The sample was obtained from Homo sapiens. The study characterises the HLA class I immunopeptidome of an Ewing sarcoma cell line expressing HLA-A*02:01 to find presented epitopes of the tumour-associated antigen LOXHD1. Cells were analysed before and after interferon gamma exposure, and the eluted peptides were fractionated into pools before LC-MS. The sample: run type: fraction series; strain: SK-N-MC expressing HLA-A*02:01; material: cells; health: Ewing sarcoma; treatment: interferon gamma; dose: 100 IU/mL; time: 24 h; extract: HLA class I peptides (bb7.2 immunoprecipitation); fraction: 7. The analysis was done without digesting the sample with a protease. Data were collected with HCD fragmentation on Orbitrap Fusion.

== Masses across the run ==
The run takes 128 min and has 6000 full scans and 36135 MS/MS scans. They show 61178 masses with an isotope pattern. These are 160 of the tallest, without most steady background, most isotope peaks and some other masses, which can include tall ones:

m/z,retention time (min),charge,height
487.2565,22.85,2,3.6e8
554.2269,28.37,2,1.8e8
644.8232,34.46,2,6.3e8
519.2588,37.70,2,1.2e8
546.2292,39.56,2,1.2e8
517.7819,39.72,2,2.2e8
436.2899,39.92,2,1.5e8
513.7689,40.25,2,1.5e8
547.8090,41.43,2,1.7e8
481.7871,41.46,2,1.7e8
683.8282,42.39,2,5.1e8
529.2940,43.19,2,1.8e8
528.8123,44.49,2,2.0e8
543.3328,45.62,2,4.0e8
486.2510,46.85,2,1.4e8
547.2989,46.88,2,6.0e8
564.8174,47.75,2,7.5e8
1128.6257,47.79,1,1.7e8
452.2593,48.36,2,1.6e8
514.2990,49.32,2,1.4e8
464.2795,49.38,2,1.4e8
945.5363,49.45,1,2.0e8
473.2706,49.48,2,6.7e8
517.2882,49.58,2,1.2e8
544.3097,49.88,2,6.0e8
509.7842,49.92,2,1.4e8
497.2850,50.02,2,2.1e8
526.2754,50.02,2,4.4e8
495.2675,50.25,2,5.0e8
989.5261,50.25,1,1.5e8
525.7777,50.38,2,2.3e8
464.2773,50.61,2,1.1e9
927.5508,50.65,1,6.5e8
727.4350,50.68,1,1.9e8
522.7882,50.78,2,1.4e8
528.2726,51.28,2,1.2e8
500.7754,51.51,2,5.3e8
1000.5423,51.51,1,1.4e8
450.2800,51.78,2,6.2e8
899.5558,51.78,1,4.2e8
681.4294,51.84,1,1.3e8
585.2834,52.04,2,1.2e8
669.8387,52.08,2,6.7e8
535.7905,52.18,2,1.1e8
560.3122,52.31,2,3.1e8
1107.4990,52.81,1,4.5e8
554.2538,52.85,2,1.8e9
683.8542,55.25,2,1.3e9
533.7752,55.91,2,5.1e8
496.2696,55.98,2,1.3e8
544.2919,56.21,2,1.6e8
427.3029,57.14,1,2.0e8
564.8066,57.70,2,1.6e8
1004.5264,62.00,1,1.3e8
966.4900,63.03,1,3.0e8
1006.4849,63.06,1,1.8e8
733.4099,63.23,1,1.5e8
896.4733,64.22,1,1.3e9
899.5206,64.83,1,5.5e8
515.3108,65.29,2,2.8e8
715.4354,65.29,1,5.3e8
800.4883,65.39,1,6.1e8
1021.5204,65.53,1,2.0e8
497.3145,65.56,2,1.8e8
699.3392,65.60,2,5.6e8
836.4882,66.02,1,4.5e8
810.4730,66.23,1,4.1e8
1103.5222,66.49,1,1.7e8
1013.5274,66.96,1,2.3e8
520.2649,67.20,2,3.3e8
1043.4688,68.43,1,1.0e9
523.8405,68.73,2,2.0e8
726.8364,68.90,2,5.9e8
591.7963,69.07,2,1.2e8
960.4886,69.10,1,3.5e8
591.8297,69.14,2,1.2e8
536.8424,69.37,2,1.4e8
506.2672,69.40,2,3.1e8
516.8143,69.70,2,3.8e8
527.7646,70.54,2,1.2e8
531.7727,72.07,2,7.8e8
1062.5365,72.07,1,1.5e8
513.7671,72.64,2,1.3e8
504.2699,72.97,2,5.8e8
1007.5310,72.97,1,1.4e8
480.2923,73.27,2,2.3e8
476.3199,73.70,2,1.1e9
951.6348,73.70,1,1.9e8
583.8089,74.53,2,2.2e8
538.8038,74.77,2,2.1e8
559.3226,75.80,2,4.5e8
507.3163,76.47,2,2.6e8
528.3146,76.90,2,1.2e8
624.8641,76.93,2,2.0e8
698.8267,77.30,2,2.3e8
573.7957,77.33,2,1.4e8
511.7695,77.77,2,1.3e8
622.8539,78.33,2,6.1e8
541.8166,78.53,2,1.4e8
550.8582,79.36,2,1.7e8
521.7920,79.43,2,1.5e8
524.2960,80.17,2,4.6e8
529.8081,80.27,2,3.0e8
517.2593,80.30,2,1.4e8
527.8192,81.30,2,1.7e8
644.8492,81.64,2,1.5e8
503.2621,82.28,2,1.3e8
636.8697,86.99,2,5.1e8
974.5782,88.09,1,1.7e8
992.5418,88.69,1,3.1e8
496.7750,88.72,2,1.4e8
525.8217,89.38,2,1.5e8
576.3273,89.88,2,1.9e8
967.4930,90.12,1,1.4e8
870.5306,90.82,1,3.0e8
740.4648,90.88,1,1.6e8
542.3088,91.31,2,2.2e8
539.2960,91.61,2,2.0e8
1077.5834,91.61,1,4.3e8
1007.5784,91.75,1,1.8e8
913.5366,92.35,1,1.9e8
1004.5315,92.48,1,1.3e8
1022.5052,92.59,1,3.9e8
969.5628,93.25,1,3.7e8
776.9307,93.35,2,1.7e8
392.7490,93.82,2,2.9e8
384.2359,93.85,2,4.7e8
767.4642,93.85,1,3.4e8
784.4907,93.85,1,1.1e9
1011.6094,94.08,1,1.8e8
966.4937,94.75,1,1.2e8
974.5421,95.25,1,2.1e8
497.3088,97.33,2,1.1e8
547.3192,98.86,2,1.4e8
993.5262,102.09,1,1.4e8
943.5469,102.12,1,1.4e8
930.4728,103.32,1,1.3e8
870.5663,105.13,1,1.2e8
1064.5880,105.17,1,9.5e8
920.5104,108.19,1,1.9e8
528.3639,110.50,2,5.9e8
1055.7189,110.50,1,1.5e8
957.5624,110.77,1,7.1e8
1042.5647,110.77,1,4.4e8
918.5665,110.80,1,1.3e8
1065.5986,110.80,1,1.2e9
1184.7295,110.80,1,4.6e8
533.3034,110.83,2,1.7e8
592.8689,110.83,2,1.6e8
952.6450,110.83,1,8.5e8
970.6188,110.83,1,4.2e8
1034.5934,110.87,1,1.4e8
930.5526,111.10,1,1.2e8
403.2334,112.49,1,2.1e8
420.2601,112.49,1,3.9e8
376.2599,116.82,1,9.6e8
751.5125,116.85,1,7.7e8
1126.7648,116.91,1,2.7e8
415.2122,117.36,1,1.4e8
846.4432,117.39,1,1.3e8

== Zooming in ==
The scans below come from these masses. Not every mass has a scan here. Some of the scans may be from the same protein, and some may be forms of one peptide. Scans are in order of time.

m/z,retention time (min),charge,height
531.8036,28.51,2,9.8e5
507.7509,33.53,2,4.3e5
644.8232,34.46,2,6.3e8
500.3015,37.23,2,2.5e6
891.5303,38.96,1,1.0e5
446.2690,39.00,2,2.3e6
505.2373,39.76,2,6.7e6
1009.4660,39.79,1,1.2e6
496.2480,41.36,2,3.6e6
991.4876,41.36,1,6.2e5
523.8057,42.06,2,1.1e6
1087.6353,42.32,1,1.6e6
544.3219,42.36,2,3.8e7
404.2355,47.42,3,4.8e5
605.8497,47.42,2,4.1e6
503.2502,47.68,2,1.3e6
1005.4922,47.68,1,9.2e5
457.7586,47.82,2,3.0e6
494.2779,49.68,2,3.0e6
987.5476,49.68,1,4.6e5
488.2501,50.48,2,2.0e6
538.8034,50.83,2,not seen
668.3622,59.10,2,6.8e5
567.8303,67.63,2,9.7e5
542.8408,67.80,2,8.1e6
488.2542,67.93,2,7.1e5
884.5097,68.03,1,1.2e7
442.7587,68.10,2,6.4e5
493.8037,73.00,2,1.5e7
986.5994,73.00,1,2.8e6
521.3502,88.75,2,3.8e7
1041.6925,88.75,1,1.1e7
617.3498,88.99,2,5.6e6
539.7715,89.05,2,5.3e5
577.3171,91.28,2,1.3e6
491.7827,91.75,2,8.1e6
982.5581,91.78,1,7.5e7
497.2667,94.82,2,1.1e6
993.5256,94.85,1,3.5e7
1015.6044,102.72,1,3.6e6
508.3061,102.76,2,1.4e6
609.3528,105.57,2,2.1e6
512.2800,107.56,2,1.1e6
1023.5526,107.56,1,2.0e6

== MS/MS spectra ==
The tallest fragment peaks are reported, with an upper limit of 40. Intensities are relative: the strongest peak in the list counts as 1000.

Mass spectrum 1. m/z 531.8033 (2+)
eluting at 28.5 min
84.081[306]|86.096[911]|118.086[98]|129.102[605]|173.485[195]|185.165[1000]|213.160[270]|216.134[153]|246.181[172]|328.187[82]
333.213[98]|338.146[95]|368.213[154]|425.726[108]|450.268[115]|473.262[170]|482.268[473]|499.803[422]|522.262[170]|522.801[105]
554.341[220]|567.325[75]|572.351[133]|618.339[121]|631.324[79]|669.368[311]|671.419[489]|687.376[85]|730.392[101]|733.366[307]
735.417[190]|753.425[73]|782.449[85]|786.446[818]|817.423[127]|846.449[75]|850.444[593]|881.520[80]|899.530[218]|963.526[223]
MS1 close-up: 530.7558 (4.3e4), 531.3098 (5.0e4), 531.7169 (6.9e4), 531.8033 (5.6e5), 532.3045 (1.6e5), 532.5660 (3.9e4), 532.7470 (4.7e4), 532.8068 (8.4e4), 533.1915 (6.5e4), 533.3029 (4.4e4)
Rank 1: VLDM(ox)RVSKV 99%
Marked peaks:
84.08	imm(K-NH3)
86.10	imm(L/I)
118.09	y1
185.17	a2
213.16	b2
216.13	int. SK
246.18	y2
328.19	b3
333.21	y3
368.21	y6 2+
425.73	y7 2+
450.27	y8-CH4SO 2+
473.26	b8 2+
482.27	y8 2+
499.80	parent-CH4SO 2+
522.80	parent-H2O 2+
567.33	b5-CH4SO
631.32	b5
671.42	y6-CH4SO
730.39	b6
735.42	y6
753.43	b7-CH4SO
786.45	y7-CH4SO
817.42	b7
850.44	y7
881.52	b8-CH4SO
899.53	y8-CH4SO
963.53	y8

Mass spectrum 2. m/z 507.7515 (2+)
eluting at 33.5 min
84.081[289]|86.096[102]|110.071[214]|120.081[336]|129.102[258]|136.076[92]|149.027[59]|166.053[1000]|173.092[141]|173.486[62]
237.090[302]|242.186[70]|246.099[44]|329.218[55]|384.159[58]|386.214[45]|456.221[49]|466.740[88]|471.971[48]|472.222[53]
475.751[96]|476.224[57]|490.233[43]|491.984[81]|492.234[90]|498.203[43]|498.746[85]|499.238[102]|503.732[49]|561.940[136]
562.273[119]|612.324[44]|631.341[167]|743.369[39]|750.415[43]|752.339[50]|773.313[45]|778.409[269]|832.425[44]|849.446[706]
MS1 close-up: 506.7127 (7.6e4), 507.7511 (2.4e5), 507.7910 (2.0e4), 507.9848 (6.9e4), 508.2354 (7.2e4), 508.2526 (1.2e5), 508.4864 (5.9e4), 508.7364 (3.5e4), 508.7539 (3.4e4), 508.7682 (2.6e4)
Rank 1: KLSSTNFAM(ox) 99%
Marked peaks:
84.08	imm(K-NH3)
86.10	imm(L/I)
120.08	imm(F)
166.05	y1
173.09	y2-CH4SO
237.09	y2
242.19	b2
329.22	b3
384.16	y3
475.75	parent-CH4SO 2+
498.20	y4
498.75	parent-H2O 2+
499.24	parent-NH3 2+
631.34	b6
750.42	a7
773.31	y7
778.41	b7
832.43	b8-NH3
849.45	b8

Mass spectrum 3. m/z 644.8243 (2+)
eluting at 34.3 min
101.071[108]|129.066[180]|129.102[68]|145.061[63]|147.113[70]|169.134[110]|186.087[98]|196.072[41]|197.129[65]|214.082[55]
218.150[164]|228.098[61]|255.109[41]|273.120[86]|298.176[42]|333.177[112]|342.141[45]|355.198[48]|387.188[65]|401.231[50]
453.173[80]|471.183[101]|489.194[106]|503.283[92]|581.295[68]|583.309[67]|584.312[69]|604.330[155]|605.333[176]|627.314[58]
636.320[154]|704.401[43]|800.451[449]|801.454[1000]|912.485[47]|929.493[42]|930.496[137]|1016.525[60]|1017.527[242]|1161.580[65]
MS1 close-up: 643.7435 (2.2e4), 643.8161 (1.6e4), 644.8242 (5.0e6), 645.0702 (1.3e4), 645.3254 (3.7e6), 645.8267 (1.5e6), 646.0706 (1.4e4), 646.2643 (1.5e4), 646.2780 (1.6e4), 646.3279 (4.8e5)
Rank 1: no reliable match

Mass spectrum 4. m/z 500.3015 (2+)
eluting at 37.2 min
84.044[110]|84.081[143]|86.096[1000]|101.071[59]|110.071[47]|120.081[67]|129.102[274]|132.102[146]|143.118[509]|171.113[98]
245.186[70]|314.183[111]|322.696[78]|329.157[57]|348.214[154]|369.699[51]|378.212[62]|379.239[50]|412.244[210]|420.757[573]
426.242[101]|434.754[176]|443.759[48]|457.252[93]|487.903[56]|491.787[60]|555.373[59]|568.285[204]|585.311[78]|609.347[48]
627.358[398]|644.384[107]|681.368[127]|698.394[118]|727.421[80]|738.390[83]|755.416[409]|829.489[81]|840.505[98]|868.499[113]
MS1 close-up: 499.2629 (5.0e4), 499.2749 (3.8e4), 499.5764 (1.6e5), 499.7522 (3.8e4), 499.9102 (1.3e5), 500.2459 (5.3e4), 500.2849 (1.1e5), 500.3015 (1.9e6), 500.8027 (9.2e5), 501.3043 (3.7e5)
Rank 1: GLKRGDQLL 60%; alternatively GLKRGDQIL 35%
The sequence fits with Ile and with Leu.
Marked peaks (best match):
84.04	imm(Q-NH3)
84.08	imm(K-NH3)
86.10	imm(L/I)
101.07	imm(Q)
132.10	y1
143.12	a2
171.11	b2
245.19	y2
314.18	b6 2+
329.16	int. RGD
369.70	b7-NH3 2+
378.21	b7 2+
426.24	b8-NH3 2+
434.75	b8 2+
457.25	int. KRGD
491.79	parent-NH3 2+
609.35	b6-H2O
627.36	b6
727.42	a7
738.39	b7-NH3
755.42	b7
829.49	y7
840.51	a8
868.50	b8

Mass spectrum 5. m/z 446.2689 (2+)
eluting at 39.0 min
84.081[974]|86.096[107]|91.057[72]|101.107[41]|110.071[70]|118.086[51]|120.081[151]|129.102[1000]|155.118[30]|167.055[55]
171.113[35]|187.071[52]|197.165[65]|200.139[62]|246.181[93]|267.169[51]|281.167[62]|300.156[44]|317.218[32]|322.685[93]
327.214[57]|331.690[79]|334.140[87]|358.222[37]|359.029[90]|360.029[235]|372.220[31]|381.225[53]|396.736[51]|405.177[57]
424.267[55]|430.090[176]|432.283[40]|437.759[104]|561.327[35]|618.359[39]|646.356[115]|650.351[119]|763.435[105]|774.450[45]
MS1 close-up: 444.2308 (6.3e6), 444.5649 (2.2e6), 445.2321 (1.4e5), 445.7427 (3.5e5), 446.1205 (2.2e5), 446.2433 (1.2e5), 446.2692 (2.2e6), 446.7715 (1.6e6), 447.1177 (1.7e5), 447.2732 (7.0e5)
Rank 1: KLGEFAKV 95%; alternatively KIFQEKV 5%
More than one peptide fits the precursor and some of the fragments.
Marked peaks (best match):
84.08	imm(K-NH3)
86.10	imm(L/I)
101.11	a1
118.09	y1
120.08	imm(F)
246.18	y2
300.16	int. LGE
317.22	y3
334.14	int. GEF
405.18	int. GEFA
437.76	parent-NH3 2+
618.36	a6
646.36	b6
650.35	y6
763.44	y7
774.45	b7

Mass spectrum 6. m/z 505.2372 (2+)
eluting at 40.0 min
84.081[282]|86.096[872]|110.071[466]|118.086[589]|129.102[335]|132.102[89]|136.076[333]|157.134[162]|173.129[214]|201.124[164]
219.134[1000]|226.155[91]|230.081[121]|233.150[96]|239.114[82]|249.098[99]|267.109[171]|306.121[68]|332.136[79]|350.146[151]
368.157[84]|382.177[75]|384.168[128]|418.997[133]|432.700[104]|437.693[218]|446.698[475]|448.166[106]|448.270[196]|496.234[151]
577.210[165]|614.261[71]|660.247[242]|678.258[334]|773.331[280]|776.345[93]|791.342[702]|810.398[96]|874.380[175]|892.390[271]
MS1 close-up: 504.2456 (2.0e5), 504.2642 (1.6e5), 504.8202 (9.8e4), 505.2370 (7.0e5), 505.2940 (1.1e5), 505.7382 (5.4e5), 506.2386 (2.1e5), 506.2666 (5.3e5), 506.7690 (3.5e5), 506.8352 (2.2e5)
Rank 1: YM(ox)HETITV 99%
Marked peaks:
86.10	imm(L/I)
110.07	imm(H)
118.09	y1
136.08	imm(Y)
201.12	y2-H2O
219.13	y2
239.11	int. HE-CO
249.10	int. HE-H2O
267.11	int. HE
350.15	int. HET-H2O
368.16	int. HET
384.17	b3-CH4SO
437.69	b7-H2O 2+
446.70	b7 2+
448.17	b3
496.23	parent-H2O 2+
577.21	b4
614.26	b5-CH4SO
660.25	b5-H2O
678.26	b5
773.33	b6-H2O
791.34	b6
874.38	b7-H2O
892.39	b7

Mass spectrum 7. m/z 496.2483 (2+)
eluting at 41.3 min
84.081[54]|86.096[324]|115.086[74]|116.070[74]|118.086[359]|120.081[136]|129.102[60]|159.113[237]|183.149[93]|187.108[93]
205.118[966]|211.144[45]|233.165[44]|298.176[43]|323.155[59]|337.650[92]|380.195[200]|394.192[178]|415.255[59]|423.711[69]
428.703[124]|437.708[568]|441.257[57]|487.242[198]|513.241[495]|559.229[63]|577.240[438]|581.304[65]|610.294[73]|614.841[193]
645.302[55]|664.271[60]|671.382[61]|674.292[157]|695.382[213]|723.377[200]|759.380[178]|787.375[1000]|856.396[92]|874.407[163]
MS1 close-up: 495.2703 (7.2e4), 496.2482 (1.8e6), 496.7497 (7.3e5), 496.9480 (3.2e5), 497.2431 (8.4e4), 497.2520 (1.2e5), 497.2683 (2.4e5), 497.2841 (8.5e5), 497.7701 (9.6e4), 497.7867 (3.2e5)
Rank 1: GM(ox)RTDPLSV 99%
Marked peaks:
86.10	imm(L/I)
118.09	y1
183.15	int. PL-CO
187.11	y2-H2O
205.12	y2
211.14	int. PL
298.18	int. PLS
337.65	b6 2+
394.19	b7 2+
415.26	y4
428.70	b8-H2O 2+
437.71	b8 2+
487.24	parent-H2O 2+
513.24	b5-CH4SO
559.23	b5-H2O
577.24	b5
610.29	b6-CH4SO
674.29	b6
723.38	b7-CH4SO
759.38	a7
787.38	b7
856.40	b8-H2O
874.41	b8

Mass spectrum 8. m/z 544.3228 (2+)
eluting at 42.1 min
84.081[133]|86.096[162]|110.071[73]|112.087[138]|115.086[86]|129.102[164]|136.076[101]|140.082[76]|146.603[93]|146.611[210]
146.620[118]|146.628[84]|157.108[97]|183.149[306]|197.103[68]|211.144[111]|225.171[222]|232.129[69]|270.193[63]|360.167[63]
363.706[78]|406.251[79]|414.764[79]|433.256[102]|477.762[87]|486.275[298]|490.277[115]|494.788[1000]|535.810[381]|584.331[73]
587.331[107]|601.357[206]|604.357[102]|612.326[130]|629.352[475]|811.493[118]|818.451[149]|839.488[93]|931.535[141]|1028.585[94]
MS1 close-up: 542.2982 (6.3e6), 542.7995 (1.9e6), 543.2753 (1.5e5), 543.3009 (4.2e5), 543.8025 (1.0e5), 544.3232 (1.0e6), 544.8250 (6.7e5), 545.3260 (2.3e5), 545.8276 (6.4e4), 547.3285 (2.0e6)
Rank 1: RLYGRPINV 99%
Marked peaks:
86.10	imm(L/I)
112.09	imm(R-NH3)
136.08	imm(Y)
232.13	y2
270.19	b2
363.71	b6-NH3 2+
433.26	b3
490.28	b4
535.81	parent-NH3 2+
629.35	b5-NH3
818.45	y7
839.49	b7-NH3
931.54	y8

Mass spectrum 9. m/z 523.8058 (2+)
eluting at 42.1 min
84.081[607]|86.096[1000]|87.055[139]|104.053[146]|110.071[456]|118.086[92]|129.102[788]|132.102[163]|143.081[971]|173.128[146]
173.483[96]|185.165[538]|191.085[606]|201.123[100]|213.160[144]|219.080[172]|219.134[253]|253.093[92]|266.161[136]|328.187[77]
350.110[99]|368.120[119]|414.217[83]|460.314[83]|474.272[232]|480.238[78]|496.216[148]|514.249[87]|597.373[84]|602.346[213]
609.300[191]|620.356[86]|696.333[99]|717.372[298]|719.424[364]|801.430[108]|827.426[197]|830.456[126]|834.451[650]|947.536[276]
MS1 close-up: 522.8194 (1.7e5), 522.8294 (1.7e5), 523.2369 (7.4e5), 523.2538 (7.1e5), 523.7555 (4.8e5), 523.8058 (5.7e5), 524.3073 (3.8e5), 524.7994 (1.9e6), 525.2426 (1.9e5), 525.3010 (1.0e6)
Relative to scan 1, the neutral mass is about 16.00 Da lighter. Recurring here: scan 1's b2, b3 and y1. Shifted by that mass, divided by the ion's charge: that scan's b7 to 801.43, y6 to 719.42, y7 to 834.45, y8 to 947.54, y8 2+ to 474.27.
Rank 1: VLDMRVSKV 99%
Marked peaks:
84.08	imm(K-NH3)
86.10	imm(L/I)
104.05	imm(M)
118.09	y1
185.17	a2
213.16	b2
328.19	b3
474.27	y8 2+
719.42	y6
801.43	b7
834.45	y7
947.54	y8

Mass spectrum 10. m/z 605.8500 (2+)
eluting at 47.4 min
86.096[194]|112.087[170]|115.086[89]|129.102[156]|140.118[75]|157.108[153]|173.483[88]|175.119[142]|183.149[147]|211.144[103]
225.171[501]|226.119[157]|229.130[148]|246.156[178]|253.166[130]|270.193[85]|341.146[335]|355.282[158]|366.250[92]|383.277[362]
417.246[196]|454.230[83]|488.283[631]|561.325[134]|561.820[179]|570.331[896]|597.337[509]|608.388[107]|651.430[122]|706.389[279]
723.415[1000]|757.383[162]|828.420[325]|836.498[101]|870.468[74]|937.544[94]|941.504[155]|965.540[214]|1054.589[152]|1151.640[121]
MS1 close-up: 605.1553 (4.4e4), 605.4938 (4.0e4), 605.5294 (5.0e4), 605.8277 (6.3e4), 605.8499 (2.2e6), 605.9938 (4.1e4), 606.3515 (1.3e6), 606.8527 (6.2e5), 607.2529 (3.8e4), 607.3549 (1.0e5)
Rank 1: RILPQDLERA 99%
Marked peaks:
86.10	imm(L/I)
112.09	imm(R-NH3)
183.15	int. LP-CO
211.14	int. LP
226.12	int. PQ
229.13	y2-NH3
246.16	y2
253.17	b2-NH3
270.19	b2
341.15	int. PQD
355.28	a3
366.25	b3-NH3
383.28	b3
454.23	int. LPQD
488.28	y4
561.33	b9 2+
597.34	parent-NH3 2+
608.39	b5
706.39	b6-NH3
723.42	b6
828.42	y7
836.50	b7
937.54	a8
941.50	y8
965.54	b8
1054.59	y9

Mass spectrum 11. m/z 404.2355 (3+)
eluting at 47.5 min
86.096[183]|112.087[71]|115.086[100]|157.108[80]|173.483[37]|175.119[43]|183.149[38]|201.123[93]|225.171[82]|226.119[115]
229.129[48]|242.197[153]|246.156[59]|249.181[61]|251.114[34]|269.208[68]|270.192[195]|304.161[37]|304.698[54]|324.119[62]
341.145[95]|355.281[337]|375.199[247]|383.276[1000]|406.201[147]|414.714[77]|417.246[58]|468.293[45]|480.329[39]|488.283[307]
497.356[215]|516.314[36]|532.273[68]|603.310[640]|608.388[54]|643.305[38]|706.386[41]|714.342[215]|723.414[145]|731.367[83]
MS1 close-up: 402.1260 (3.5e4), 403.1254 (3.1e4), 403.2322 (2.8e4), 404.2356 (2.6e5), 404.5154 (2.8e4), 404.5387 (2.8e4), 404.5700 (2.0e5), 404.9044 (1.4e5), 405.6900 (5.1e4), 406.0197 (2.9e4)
The same neutral mass as scan 10, at another charge and at about the same time. Recurring here: that scan's b2, b3, b5, b6, y2 and y4.
Rank 1: RILPQDLERA 99%
Marked peaks:
86.10	imm(L/I)
112.09	imm(R-NH3)
226.12	int. PQ
229.13	y2-NH3
242.20	a2
246.16	y2
270.19	b2
304.70	b5 2+
341.15	int. PQD
355.28	a3
375.20	y3
383.28	b3
406.20	y7-NH3 2+
414.71	y7 2+
480.33	b4
488.28	y4
603.31	y5
608.39	b5
706.39	b6-NH3
714.34	y6-NH3
723.41	b6
731.37	y6

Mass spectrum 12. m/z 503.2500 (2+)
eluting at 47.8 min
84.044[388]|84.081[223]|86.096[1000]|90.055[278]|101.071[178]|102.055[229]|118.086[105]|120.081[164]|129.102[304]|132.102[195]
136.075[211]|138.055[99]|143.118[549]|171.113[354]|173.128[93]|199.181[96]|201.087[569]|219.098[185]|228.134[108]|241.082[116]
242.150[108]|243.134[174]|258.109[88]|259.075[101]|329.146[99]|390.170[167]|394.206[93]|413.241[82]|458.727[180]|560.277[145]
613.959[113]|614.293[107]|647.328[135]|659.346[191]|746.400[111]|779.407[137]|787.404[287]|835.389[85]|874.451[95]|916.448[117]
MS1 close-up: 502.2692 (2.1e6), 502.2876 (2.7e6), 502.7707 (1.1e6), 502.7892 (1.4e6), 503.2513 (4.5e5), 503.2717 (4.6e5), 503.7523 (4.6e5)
Rank 1: AVIEM(ox)VQEA 99%
Marked peaks:
84.04	imm(E-H2O)
86.10	imm(L/I)
90.06	y1
101.07	imm(Q)
102.06	imm(E)
143.12	a2
171.11	b2
201.09	y2-H2O
219.10	y2
228.13	int. VQ
243.13	int. IE
258.11	int. QE
329.15	y3-H2O
390.17	int. IEM(ox)
413.24	b4
560.28	b5
659.35	b6
787.40	b7
835.39	y7
916.45	b8

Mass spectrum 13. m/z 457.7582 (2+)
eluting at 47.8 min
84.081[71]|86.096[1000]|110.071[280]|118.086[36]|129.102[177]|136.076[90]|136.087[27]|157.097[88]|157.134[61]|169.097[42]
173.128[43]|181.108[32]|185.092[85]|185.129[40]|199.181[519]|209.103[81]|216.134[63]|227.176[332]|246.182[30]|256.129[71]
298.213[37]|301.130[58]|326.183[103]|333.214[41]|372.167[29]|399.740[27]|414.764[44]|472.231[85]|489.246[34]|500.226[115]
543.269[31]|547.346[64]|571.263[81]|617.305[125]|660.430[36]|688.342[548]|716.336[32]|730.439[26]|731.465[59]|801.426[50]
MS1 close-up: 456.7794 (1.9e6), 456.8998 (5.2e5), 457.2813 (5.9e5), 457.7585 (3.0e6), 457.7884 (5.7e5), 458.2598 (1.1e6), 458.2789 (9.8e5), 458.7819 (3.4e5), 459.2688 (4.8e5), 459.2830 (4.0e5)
Rank 1: LLAGAYHAV 99%
Marked peaks:
86.10	imm(L/I)
110.07	imm(H)
118.09	y1
136.08	imm(Y)
157.13	int. LA-CO
181.11	int. HA-CO
185.13	int. LA
199.18	a2
209.10	int. HA
227.18	b2
298.21	b3
301.13	int. YH
326.18	y3
372.17	int. AYH
489.25	y4
617.31	y6
688.34	y7
801.43	y8

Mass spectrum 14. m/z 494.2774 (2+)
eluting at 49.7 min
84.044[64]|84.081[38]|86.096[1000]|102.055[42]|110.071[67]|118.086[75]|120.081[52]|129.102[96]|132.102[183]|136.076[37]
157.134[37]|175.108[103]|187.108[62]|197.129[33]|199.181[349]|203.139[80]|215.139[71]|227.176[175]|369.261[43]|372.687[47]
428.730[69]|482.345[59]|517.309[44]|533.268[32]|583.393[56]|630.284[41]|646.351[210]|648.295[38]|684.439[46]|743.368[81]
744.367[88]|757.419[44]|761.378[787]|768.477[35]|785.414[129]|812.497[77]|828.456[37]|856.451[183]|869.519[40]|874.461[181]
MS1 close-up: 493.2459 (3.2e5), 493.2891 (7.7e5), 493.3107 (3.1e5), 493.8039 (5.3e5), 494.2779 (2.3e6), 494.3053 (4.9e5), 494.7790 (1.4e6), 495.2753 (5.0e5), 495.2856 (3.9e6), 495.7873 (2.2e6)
Rank 1: LLDERSAAL 99%
Marked peaks:
84.04	imm(E-H2O)
86.10	imm(L/I)
102.06	imm(E)
132.10	y1
199.18	a2
203.14	y2
227.18	b2
428.73	b8 2+
517.31	y5
646.35	y6
743.37	y7-H2O
757.42	a7
761.38	y7
785.41	b7
828.46	a8
856.45	b8
874.46	y8

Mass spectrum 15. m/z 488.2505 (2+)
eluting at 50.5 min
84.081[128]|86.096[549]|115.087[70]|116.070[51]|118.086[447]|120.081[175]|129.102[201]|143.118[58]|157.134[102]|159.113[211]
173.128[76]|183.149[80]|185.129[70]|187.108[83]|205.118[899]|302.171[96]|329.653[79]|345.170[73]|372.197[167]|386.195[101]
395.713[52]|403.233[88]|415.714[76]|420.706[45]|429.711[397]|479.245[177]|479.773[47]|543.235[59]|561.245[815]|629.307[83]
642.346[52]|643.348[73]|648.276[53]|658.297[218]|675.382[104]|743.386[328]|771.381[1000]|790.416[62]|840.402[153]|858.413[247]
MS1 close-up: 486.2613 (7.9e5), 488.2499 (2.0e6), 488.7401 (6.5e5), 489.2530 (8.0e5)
Relative to scan 7, the neutral mass is about 16.00 Da lighter. Shared peaks include scan 7's y1 and y2. Moved by the same mass, divided by the ion's charge: scan 7's b5 to 561.25, b6 to 658.30, b6 2+ to 329.65, b7 to 771.38, b7 2+ to 386.20.
Rank 1: GMRTDPLSV 99%
Marked peaks:
86.10	imm(L/I)
118.09	y1
187.11	y2-H2O
205.12	y2
329.65	b6 2+
345.17	b3
386.20	b7 2+
420.71	b8-H2O 2+
429.71	b8 2+
479.25	parent-H2O 2+
543.24	b5-H2O
561.25	b5
658.30	b6
743.39	a7
771.38	b7
840.40	b8-H2O
858.41	b8

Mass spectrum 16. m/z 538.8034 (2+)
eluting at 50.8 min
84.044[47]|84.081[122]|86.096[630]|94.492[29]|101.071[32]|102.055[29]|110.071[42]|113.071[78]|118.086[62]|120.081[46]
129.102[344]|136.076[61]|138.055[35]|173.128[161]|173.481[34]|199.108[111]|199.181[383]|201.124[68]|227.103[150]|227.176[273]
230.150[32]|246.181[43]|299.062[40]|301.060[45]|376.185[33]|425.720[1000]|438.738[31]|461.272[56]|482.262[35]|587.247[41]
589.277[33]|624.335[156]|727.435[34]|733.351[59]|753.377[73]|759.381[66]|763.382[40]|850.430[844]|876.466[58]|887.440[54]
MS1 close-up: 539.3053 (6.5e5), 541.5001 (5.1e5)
Rank 1: LLPEYGGTKV 99%
Marked peaks:
84.04	imm(E-H2O)
84.08	imm(K-NH3)
86.10	imm(L/I)
102.06	imm(E)
118.09	y1
136.08	imm(Y)
199.11	int. PE-CO
199.18	a2
227.10	int. PE
227.18	b2
230.15	int. TK
246.18	y2
425.72	y8 2+
461.27	y5
482.26	y9 2+
624.34	y6
753.38	y7
850.43	y8

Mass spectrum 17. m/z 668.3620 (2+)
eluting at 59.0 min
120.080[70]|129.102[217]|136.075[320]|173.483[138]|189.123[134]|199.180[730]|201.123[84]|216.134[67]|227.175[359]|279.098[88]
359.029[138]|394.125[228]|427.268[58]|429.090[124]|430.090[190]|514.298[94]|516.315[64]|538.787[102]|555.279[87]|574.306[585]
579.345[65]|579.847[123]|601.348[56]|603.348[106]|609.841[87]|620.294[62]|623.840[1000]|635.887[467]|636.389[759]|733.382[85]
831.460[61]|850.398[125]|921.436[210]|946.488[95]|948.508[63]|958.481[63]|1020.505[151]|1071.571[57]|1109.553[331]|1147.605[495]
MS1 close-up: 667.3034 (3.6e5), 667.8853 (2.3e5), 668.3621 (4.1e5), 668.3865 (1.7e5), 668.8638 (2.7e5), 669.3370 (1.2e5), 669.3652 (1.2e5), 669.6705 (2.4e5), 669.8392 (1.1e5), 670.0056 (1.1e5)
Rank 1: IIYDDLSKQAVA 99%
Marked peaks:
136.08	imm(Y)
189.12	y2
199.18	a2
201.12	int. LS
216.13	int. SK
227.18	b2
279.10	int. YD
394.13	int. YDD
427.27	int. KQAV
516.32	y5
538.79	b9 2+
555.28	y10 2+
574.31	b10 2+
603.35	y6
620.29	b5
623.84	b11 2+
733.38	b6
831.46	y8
946.49	y9
948.51	b8
1109.55	y10
1147.61	b10

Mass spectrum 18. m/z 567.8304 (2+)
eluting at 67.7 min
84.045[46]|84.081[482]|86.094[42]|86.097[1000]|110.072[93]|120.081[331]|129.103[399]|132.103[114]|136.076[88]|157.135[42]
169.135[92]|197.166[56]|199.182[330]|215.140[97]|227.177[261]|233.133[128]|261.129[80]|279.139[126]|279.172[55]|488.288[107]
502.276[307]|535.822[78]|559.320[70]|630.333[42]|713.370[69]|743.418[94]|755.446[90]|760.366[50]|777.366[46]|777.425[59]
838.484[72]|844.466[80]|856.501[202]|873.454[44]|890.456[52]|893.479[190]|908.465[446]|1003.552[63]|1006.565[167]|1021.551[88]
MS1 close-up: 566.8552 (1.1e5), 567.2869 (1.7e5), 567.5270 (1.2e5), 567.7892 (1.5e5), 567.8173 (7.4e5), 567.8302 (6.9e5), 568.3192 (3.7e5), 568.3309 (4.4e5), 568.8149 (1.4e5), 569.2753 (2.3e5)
Rank 1: KLDRLETFL 95%
Marked peaks:
84.05	imm(E-H2O)
84.08	imm(K-NH3)
86.10	imm(L/I)
120.08	imm(F)
132.10	y1
279.17	y2
559.32	parent-NH3 2+
755.45	b6
838.48	b7-H2O
856.50	b7
893.48	y7
1006.57	y8

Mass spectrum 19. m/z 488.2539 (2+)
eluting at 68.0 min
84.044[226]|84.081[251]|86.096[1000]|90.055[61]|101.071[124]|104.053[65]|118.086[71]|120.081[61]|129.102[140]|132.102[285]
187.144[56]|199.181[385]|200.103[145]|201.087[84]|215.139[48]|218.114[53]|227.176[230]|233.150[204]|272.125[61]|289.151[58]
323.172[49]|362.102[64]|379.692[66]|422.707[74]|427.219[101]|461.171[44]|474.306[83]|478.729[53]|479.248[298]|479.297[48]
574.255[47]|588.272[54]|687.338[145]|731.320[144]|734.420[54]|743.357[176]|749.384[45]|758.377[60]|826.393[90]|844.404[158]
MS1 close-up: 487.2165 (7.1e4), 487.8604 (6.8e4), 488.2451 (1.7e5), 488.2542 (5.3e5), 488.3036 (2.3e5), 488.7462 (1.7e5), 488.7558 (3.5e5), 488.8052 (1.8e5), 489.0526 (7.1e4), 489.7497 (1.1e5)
Rank 1: LLGDDTQTL 65%
Marked peaks:
84.04	imm(Q-NH3)
86.10	imm(L/I)
101.07	imm(Q)
132.10	y1
199.18	a2
215.14	y2-H2O
227.18	b2
233.15	y2
479.25	parent-H2O 2+
731.32	y7-H2O
743.36	b7
826.39	b8-H2O
844.40	b8

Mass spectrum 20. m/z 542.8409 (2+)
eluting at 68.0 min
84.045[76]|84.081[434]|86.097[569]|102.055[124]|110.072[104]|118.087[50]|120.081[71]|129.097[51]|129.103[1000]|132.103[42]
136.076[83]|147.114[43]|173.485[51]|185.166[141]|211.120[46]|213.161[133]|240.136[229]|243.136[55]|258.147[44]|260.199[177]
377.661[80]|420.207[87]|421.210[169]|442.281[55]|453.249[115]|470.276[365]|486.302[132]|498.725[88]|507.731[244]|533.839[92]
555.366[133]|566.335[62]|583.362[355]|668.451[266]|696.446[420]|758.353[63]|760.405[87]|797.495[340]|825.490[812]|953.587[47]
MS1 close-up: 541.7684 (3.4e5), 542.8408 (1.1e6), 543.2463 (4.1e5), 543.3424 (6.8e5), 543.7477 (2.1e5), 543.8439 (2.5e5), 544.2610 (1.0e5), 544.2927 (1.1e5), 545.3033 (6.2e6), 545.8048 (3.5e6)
Rank 1: RAIELLEKL 99%
Marked peaks:
84.05	imm(E-H2O)
84.08	imm(K-NH3)
86.10	imm(L/I)
102.06	imm(E)
132.10	y1
211.12	b2-NH3
240.14	int. EK-H2O
243.14	int. IE
258.15	int. EK
260.20	y2
442.28	a4
453.25	b4-NH3
470.28	b4
533.84	parent-H2O 2+
555.37	a5
566.34	b5-NH3
583.36	b5
668.45	a6
696.45	b6
797.50	a7
825.49	b7
953.59	b8

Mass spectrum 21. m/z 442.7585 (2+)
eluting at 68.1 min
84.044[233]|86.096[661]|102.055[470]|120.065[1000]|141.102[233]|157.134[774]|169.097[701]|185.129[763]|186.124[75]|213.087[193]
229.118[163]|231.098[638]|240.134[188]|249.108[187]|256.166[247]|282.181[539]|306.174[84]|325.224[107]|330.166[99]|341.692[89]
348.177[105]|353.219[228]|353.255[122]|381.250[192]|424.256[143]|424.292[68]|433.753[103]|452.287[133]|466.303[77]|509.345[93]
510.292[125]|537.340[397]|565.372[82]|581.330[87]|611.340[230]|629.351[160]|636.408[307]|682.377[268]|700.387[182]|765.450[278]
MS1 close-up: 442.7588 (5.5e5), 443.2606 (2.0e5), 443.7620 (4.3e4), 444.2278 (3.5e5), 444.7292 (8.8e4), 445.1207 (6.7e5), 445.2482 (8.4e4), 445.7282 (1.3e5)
Rank 1: ALAPALVET 99%
Marked peaks:
84.04	imm(E-H2O)
86.10	imm(L/I)
102.06	y1-H2O
120.07	y1
141.10	int. AP-CO
157.13	a2
169.10	int. AP
185.13	b2
229.12	int. VE
231.10	y2-H2O
240.13	int. APA
249.11	y2
256.17	b3
282.18	int. LAP
325.22	a4
330.17	y3-H2O
348.18	y3
353.22	b4
381.25	int. PALV
424.26	b5
433.75	parent-H2O 2+
509.35	a6
510.29	int. PALVE
537.34	b6
611.34	y6-H2O
629.35	y6
636.41	b7
682.38	y7-H2O
700.39	y7
765.45	b8

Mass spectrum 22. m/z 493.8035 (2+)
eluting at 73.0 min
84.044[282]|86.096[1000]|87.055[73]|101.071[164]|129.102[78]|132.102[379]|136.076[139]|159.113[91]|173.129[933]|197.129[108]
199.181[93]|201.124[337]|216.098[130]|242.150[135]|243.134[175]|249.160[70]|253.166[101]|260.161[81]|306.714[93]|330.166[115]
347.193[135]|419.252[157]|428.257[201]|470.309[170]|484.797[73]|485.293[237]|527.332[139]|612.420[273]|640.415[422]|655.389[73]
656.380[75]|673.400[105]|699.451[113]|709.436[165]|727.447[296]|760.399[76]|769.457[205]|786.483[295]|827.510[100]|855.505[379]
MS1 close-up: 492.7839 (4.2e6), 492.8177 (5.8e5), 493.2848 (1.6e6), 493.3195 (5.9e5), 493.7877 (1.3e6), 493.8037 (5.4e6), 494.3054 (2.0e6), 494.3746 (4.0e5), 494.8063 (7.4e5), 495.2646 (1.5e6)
Rank 1: SLLRGLSQL 98%
Marked peaks:
84.04	imm(Q-NH3)
86.10	imm(L/I)
101.07	imm(Q)
132.10	y1
173.13	a2
201.12	b2
216.10	int. SQ
242.15	y2-H2O
243.13	y2-NH3
260.16	y2
330.17	y3-NH3
347.19	y3
419.25	b8-H2O 2+
428.26	b8 2+
470.31	b4
484.80	parent-H2O 2+
485.29	parent-NH3 2+
527.33	b5
612.42	a6
640.42	b6
655.39	y6-H2O
656.38	y6-NH3
673.40	y6
699.45	a7
709.44	b7-H2O
727.45	b7
769.46	y7-NH3
786.48	y7
827.51	a8
855.51	b8

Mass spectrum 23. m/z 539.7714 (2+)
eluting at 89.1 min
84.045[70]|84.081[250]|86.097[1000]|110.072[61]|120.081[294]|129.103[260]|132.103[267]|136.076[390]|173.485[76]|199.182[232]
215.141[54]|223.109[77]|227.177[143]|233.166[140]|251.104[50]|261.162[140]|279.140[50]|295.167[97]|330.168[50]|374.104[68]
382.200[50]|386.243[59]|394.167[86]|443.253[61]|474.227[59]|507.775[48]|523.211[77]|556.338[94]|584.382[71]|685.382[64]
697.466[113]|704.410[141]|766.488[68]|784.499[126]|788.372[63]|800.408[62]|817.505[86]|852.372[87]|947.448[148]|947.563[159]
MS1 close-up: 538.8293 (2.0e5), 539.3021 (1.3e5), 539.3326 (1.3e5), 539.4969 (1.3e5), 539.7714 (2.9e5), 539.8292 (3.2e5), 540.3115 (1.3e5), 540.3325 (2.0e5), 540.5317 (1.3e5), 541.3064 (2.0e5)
Rank 1: LLTDIEDM(ox)L 99%
Marked peaks:
84.05	imm(E-H2O)
86.10	imm(L/I)
132.10	y1
199.18	a2
215.14	y2-CH4SO
227.18	b2
279.14	y2
330.17	y3-CH4SO
394.17	y3
443.25	b4
507.78	parent-CH4SO 2+
523.21	y4
556.34	b5
685.38	b6
788.37	y7-CH4SO
800.41	b7
852.37	y7
947.45	b8
Another precursor seems to contribute: KLTQILSYL, charge 2, m/z 539.83; its peaks: y2 295.17, y3 382.20, b5 584.38, b6 697.47, b7 784.50, b8 947.56

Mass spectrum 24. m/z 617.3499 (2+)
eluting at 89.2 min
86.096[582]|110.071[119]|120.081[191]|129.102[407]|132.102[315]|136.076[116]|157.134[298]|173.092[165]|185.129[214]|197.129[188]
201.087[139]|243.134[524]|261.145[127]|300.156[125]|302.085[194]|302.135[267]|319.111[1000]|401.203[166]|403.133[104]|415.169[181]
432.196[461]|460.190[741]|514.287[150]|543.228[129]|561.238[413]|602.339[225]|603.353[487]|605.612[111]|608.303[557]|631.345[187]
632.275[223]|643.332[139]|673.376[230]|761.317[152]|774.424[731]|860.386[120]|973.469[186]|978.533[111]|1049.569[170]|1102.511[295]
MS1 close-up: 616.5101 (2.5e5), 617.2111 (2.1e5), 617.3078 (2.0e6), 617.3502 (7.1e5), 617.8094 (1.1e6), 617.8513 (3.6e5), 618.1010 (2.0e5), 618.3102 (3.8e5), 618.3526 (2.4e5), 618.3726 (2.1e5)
Rank 1: ALADFLPVM(ox)KL 90%
Marked peaks:
86.10	imm(L/I)
120.08	imm(F)
132.10	y1
157.13	a2
185.13	b2
300.16	int. LAD
603.35	y5
631.35	b6
978.53	y8
1049.57	y9

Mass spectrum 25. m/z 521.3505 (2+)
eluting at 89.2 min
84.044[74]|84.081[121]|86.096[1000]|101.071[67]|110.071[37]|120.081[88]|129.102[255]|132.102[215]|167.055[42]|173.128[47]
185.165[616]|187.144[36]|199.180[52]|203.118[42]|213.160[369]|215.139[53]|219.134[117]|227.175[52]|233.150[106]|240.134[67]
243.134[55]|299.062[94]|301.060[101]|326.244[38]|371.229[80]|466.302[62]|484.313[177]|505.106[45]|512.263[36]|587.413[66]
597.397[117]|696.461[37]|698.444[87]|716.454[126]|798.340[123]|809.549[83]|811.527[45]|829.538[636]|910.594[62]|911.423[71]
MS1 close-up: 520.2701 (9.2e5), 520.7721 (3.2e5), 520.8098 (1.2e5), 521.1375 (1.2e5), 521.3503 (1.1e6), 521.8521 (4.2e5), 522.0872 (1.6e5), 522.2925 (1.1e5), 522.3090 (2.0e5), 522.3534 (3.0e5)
Rank 1: VILEKILTI 99%
Marked peaks:
84.04	imm(E-H2O)
84.08	imm(K-NH3)
86.10	imm(L/I)
132.10	y1
185.17	a2
199.18	int. IL-CO
213.16	b2
215.14	y2-H2O
227.18	int. IL
233.15	y2
243.13	int. LE
326.24	b3
371.23	int. LEK
484.31	int. ILEK
587.41	y5
696.46	b6
698.44	y6-H2O
716.45	y6
809.55	b7
811.53	y7-H2O
829.54	y7
910.59	b8

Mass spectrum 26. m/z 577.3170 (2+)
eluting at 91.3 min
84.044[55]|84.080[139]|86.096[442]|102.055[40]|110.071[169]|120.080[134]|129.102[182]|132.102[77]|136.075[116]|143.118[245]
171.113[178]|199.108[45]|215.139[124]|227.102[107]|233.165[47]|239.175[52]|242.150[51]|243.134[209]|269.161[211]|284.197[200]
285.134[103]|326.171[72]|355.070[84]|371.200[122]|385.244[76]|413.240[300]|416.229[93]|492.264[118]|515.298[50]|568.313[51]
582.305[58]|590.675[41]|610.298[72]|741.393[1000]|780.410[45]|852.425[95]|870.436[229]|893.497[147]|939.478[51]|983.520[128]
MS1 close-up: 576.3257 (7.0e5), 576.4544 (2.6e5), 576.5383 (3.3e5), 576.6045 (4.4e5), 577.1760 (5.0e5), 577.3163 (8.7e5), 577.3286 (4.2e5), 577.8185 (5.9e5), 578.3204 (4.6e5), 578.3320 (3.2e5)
Rank 1: GLLEPEVFHL 99%
Marked peaks:
84.04	imm(E-H2O)
86.10	imm(L/I)
102.06	imm(E)
110.07	imm(H)
120.08	imm(F)
132.10	y1
143.12	a2
171.11	b2
199.11	int. EP-CO
215.14	int. LE-CO
227.10	int. EP
243.13	int. LE
269.16	y2
284.20	b3
285.13	int. FH
326.17	int. PEV
371.20	y6 2+
385.24	a4
413.24	b4
416.23	y3
492.26	y8 2+
515.30	y4
568.31	parent-H2O 2+
610.30	int. PEVFH
741.39	y6
852.43	y7-H2O
870.44	y7
983.52	y8

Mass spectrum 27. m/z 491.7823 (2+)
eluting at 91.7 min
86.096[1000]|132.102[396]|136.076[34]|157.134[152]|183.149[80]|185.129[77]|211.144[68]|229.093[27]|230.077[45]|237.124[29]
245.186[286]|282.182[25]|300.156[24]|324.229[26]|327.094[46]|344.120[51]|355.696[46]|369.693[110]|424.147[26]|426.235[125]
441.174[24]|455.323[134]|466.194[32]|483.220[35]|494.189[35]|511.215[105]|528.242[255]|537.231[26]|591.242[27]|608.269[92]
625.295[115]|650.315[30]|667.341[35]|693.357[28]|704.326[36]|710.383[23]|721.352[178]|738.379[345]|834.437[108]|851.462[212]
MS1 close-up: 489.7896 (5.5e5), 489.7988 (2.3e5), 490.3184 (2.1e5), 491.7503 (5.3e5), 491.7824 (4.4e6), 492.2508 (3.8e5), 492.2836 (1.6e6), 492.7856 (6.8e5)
Rank 1: ALDNNPLLL 99%
Marked peaks:
86.10	imm(L/I)
132.10	y1
157.13	a2
183.15	int. PL-CO
185.13	b2
211.14	int. PL
229.09	int. NN
230.08	int. DN
245.19	y2
300.16	b3
324.23	int. PLL
344.12	int. DNN
441.17	int. DNNP
455.32	y4
511.22	b5-NH3
528.24	b5
608.27	b6-NH3
625.30	b6
710.38	a7
721.35	b7-NH3
738.38	b7
834.44	b8-NH3
851.46	b8

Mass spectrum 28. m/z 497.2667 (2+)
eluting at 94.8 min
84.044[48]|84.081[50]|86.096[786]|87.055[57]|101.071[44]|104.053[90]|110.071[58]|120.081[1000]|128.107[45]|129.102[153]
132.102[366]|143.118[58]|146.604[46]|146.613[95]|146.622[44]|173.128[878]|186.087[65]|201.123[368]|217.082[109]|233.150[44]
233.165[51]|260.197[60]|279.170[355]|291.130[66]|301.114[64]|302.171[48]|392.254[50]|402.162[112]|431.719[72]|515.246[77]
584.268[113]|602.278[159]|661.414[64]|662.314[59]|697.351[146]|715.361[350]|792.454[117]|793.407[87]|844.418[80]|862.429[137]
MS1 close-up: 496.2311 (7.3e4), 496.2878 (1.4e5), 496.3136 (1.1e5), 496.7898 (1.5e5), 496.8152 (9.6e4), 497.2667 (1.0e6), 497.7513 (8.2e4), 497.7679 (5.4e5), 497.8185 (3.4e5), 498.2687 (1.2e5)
Rank 1: SITDGQIFL 98%
Marked peaks:
84.04	imm(Q-NH3)
86.10	imm(L/I)
101.07	imm(Q)
120.08	imm(F)
132.10	y1
173.13	a2
186.09	int. GQ
201.12	b2
217.08	int. TD
279.17	y2
301.11	int. DGQ
302.17	b3
392.25	y3
402.16	int. TDGQ
584.27	b6-H2O
602.28	b6
697.35	b7-H2O
715.36	b7
793.41	y7
844.42	b8-H2O
862.43	b8

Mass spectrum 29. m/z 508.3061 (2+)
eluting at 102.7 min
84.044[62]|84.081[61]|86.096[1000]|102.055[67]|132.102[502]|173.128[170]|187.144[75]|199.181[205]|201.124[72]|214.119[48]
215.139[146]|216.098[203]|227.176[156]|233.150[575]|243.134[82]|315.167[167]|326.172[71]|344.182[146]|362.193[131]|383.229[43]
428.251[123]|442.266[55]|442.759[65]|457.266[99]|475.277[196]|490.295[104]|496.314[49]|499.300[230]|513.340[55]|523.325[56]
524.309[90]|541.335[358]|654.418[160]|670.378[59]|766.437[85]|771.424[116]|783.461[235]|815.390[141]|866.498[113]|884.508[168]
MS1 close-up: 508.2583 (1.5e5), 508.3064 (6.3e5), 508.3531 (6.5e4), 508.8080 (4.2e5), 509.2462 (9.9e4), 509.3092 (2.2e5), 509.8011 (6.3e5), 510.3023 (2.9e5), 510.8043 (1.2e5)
Rank 1: LLTNVLETL 99%
Marked peaks:
84.04	imm(E-H2O)
86.10	imm(L/I)
102.06	imm(E)
132.10	y1
199.18	a2
214.12	int. NV
215.14	y2-H2O
216.10	int. TN
227.18	b2
233.15	y2
243.13	int. LE
315.17	int. TNV
344.18	y3-H2O
362.19	y3
428.25	int. LTNV
442.27	b4
457.27	y4-H2O
475.28	y4
499.30	parent-H2O 2+
513.34	a5
523.33	b5-H2O
524.31	b5-NH3
541.34	b5
654.42	b6
670.38	y6-H2O
766.44	b7-NH3
771.42	y7-H2O
783.46	b7
866.50	b8-H2O
884.51	b8

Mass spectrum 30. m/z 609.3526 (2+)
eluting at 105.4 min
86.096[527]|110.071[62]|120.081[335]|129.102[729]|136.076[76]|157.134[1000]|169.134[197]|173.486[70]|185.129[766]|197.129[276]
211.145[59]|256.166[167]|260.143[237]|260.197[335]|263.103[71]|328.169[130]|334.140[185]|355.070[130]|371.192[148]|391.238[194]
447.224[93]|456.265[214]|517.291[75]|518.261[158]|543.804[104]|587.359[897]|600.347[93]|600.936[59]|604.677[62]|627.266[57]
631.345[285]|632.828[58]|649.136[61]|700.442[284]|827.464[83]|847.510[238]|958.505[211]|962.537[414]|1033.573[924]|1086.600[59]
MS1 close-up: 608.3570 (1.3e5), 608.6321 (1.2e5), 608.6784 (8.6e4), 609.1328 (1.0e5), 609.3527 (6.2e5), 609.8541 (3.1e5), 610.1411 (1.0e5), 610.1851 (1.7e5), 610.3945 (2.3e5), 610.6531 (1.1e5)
Against scan 24, the neutral mass is about 15.99 Da lighter. Recurring here: that scan's b2 and b6. Moved by the same mass: scan 24's y5 to 587.36, y8 to 962.54, y9 to 1033.57.
Rank 1: ALADFLPVMKL 99%
Marked peaks:
86.10	imm(L/I)
120.08	imm(F)
157.13	a2
169.13	int. PV-CO
185.13	b2
197.13	int. PV
211.15	int. LP
256.17	b3
260.14	int. MK
260.20	y2
263.10	int. DF
328.17	int. PVM
334.14	int. ADF
371.19	b4
391.24	y3
447.22	int. LADF
456.27	int. PVMK
517.29	y9 2+
518.26	b5
543.80	b10 2+
587.36	y5
600.35	parent-H2O 2+
631.35	b6
700.44	y6
827.46	b8
847.51	y7
958.51	b9
962.54	y8
1033.57	y9
1086.60	b10

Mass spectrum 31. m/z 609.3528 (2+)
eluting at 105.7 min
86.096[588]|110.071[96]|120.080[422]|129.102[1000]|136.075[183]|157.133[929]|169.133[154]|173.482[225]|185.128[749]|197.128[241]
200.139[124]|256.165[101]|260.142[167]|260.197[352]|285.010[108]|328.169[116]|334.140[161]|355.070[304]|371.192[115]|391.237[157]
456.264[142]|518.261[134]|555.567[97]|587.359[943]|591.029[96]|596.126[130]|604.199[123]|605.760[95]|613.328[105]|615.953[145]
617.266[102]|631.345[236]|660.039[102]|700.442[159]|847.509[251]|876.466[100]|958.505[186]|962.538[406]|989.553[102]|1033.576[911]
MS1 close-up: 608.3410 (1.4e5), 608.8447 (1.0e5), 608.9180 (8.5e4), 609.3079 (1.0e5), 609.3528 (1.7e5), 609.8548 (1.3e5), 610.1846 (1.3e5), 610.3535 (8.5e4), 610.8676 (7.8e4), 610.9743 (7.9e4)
Same precursor as scan 30 and at about the same time. Recurring here: that scan's b9, y2, y3, y5, y6, y7, y8 and y9.
Rank 1: ALADFLPVMKL 99%
Marked peaks:
86.10	imm(L/I)
120.08	imm(F)
157.13	a2
169.13	int. PV-CO
185.13	b2
197.13	int. PV
256.17	b3
260.14	int. MK
260.20	y2
328.17	int. PVM
334.14	int. ADF
371.19	b4
391.24	y3
456.26	int. PVMK
518.26	b5
587.36	y5
631.35	b6
700.44	y6
847.51	y7
958.51	b9
962.54	y8
1033.58	y9

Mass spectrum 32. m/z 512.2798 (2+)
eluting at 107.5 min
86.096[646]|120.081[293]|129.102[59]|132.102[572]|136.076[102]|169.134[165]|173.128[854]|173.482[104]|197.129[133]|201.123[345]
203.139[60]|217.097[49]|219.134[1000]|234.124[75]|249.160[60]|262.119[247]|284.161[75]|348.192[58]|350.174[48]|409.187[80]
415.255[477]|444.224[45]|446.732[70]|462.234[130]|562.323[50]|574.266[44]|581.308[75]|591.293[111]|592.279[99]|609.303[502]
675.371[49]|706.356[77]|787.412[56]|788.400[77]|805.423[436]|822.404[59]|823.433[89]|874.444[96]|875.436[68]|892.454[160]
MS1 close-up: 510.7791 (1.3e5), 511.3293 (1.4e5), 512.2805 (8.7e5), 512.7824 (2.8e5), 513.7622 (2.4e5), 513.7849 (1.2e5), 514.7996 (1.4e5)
Rank 1: TVFNFPVSI 99%
Marked peaks:
86.10	imm(L/I)
120.08	imm(F)
132.10	y1
169.13	int. PV-CO
173.13	a2
197.13	int. PV
201.12	b2
219.13	y2
234.12	int. FN-CO
262.12	int. FN
284.16	int. PVS
348.19	b3
409.19	int. FNF
415.26	y4
444.22	b4-H2O
462.23	b4
562.32	y5
581.31	a5
591.29	b5-H2O
592.28	b5-NH3
609.30	b5
706.36	b6
787.41	b7-H2O
788.40	b7-NH3
805.42	b7
823.43	y7
874.44	b8-H2O
875.44	b8-NH3
892.45	b8

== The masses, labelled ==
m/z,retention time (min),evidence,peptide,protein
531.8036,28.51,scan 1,VLDM(ox)RVSKV,CPSF2
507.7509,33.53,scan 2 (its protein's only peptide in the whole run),KLSSTNFAM(ox),C8orf76 (or a close relative) (rests on one peptide)
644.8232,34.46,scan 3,no label,-
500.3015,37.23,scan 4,GLKRGDQLL (I or L uncertain),LIN7A (or a close relative)
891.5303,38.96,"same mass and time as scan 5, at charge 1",KLGEFAKV,PPP2R1B (or a close relative)
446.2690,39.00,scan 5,KLGEFAKV,PPP2R1B (or a close relative)
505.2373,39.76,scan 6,YM(ox)HETITV,LIN7A
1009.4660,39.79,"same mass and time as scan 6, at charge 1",YM(ox)HETITV,LIN7A
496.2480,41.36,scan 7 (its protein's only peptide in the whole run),GM(ox)RTDPLSV,MIER2 (rests on one peptide)
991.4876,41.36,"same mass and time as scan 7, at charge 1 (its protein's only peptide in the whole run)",GM(ox)RTDPLSV,MIER2 (rests on one peptide)
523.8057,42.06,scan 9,VLDMRVSKV,CPSF2
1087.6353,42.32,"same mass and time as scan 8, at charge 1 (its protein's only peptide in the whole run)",RLYGRPINV,RBM11 (rests on one peptide)
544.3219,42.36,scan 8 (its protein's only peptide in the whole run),RLYGRPINV,RBM11 (rests on one peptide)
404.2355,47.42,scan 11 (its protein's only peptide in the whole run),RILPQDLERA,SURF6 (rests on one peptide)
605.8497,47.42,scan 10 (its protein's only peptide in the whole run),RILPQDLERA,SURF6 (rests on one peptide)
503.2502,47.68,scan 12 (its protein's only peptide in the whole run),AVIEM(ox)VQEA,APTX (rests on one peptide)
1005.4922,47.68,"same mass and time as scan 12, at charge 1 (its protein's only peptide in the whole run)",AVIEM(ox)VQEA,APTX (rests on one peptide)
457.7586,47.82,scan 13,LLAGAYHAV,DUSP1
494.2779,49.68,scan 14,LLDERSAAL,DUSP1
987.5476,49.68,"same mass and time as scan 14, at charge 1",LLDERSAAL,DUSP1
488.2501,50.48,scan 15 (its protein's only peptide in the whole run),GMRTDPLSV,MIER2 (rests on one peptide)
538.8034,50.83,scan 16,LLPEYGGTKV,HSPE1
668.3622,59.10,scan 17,IIYDDLSKQAVA,ATP5F1A
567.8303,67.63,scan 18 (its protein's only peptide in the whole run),KLDRLETFL,SVIL (rests on one peptide)
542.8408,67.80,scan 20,RAIELLEKL,LIN7A (or a close relative)
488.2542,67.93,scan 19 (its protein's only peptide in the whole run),LLGDDTQTL (uncertain),"TMUB1, if the peptide is right (rests on one peptide)"
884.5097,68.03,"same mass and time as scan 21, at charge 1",ALAPALVET,MED23
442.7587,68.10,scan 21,ALAPALVET,MED23
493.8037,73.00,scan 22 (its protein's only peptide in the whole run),SLLRGLSQL,KLHL21 (rests on one peptide)
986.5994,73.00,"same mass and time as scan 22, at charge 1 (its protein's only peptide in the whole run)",SLLRGLSQL,KLHL21 (rests on one peptide)
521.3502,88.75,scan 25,VILEKILTI,MED23
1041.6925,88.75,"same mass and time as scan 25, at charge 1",VILEKILTI,MED23
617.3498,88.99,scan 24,ALADFLPVM(ox)KL,MED23
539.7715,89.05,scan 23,LLTDIEDM(ox)L,SREBF1
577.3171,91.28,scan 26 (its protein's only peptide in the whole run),GLLEPEVFHL,CPT2 (rests on one peptide)
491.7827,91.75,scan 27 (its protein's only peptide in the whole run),ALDNNPLLL,ZHX1 (rests on one peptide)
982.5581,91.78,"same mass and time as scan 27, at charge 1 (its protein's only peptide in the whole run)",ALDNNPLLL,ZHX1 (rests on one peptide)
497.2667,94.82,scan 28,SITDGQIFL,ATP5F1A
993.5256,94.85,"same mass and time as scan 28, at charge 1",SITDGQIFL,ATP5F1A
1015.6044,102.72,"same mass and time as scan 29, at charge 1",LLTNVLETL,CPSF2
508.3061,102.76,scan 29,LLTNVLETL,CPSF2
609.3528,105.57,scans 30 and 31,ALADFLPVMKL,MED23
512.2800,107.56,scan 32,TVFNFPVSI,DUSP1
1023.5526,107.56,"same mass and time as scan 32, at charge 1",TVFNFPVSI,DUSP1

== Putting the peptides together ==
- Scans 1, 9 and 29: 2 peptides of Cleavage and polyadenylation specificity factor subunit 2 (CPSF2, Q9P2I0). These scans cover residues 219-227 and 634-642 of its 782 residues.
- Scans 4, 6 and 20: 3 peptides of Protein lin-7 homolog A (LIN7A, O14910). These scans cover residues 31-39, 71-78 and 148-156 of its 233 residues. 2 of the peptides could also come from a close relative.
- Scans 13, 14 and 32: 3 peptides of Dual specificity protein phosphatase 1 (DUSP1, P28562). These scans cover residues 75-83, 85-93 and 337-345 of its 367 residues.
- Scans 17 and 28: 2 peptides of ATP synthase F(1) complex subunit alpha, mitochondrial (ATP5F1A, P25705). These scans cover residues 309-320 and 387-395 of its 553 residues.
- Scans 21, 24, 25, 30 and 31: 3 peptides of Mediator of RNA polymerase II transcription subunit 23 (MED23, Q9ULK4). These scans cover residues 140-148, 388-398 and 558-566 of its 1368 residues.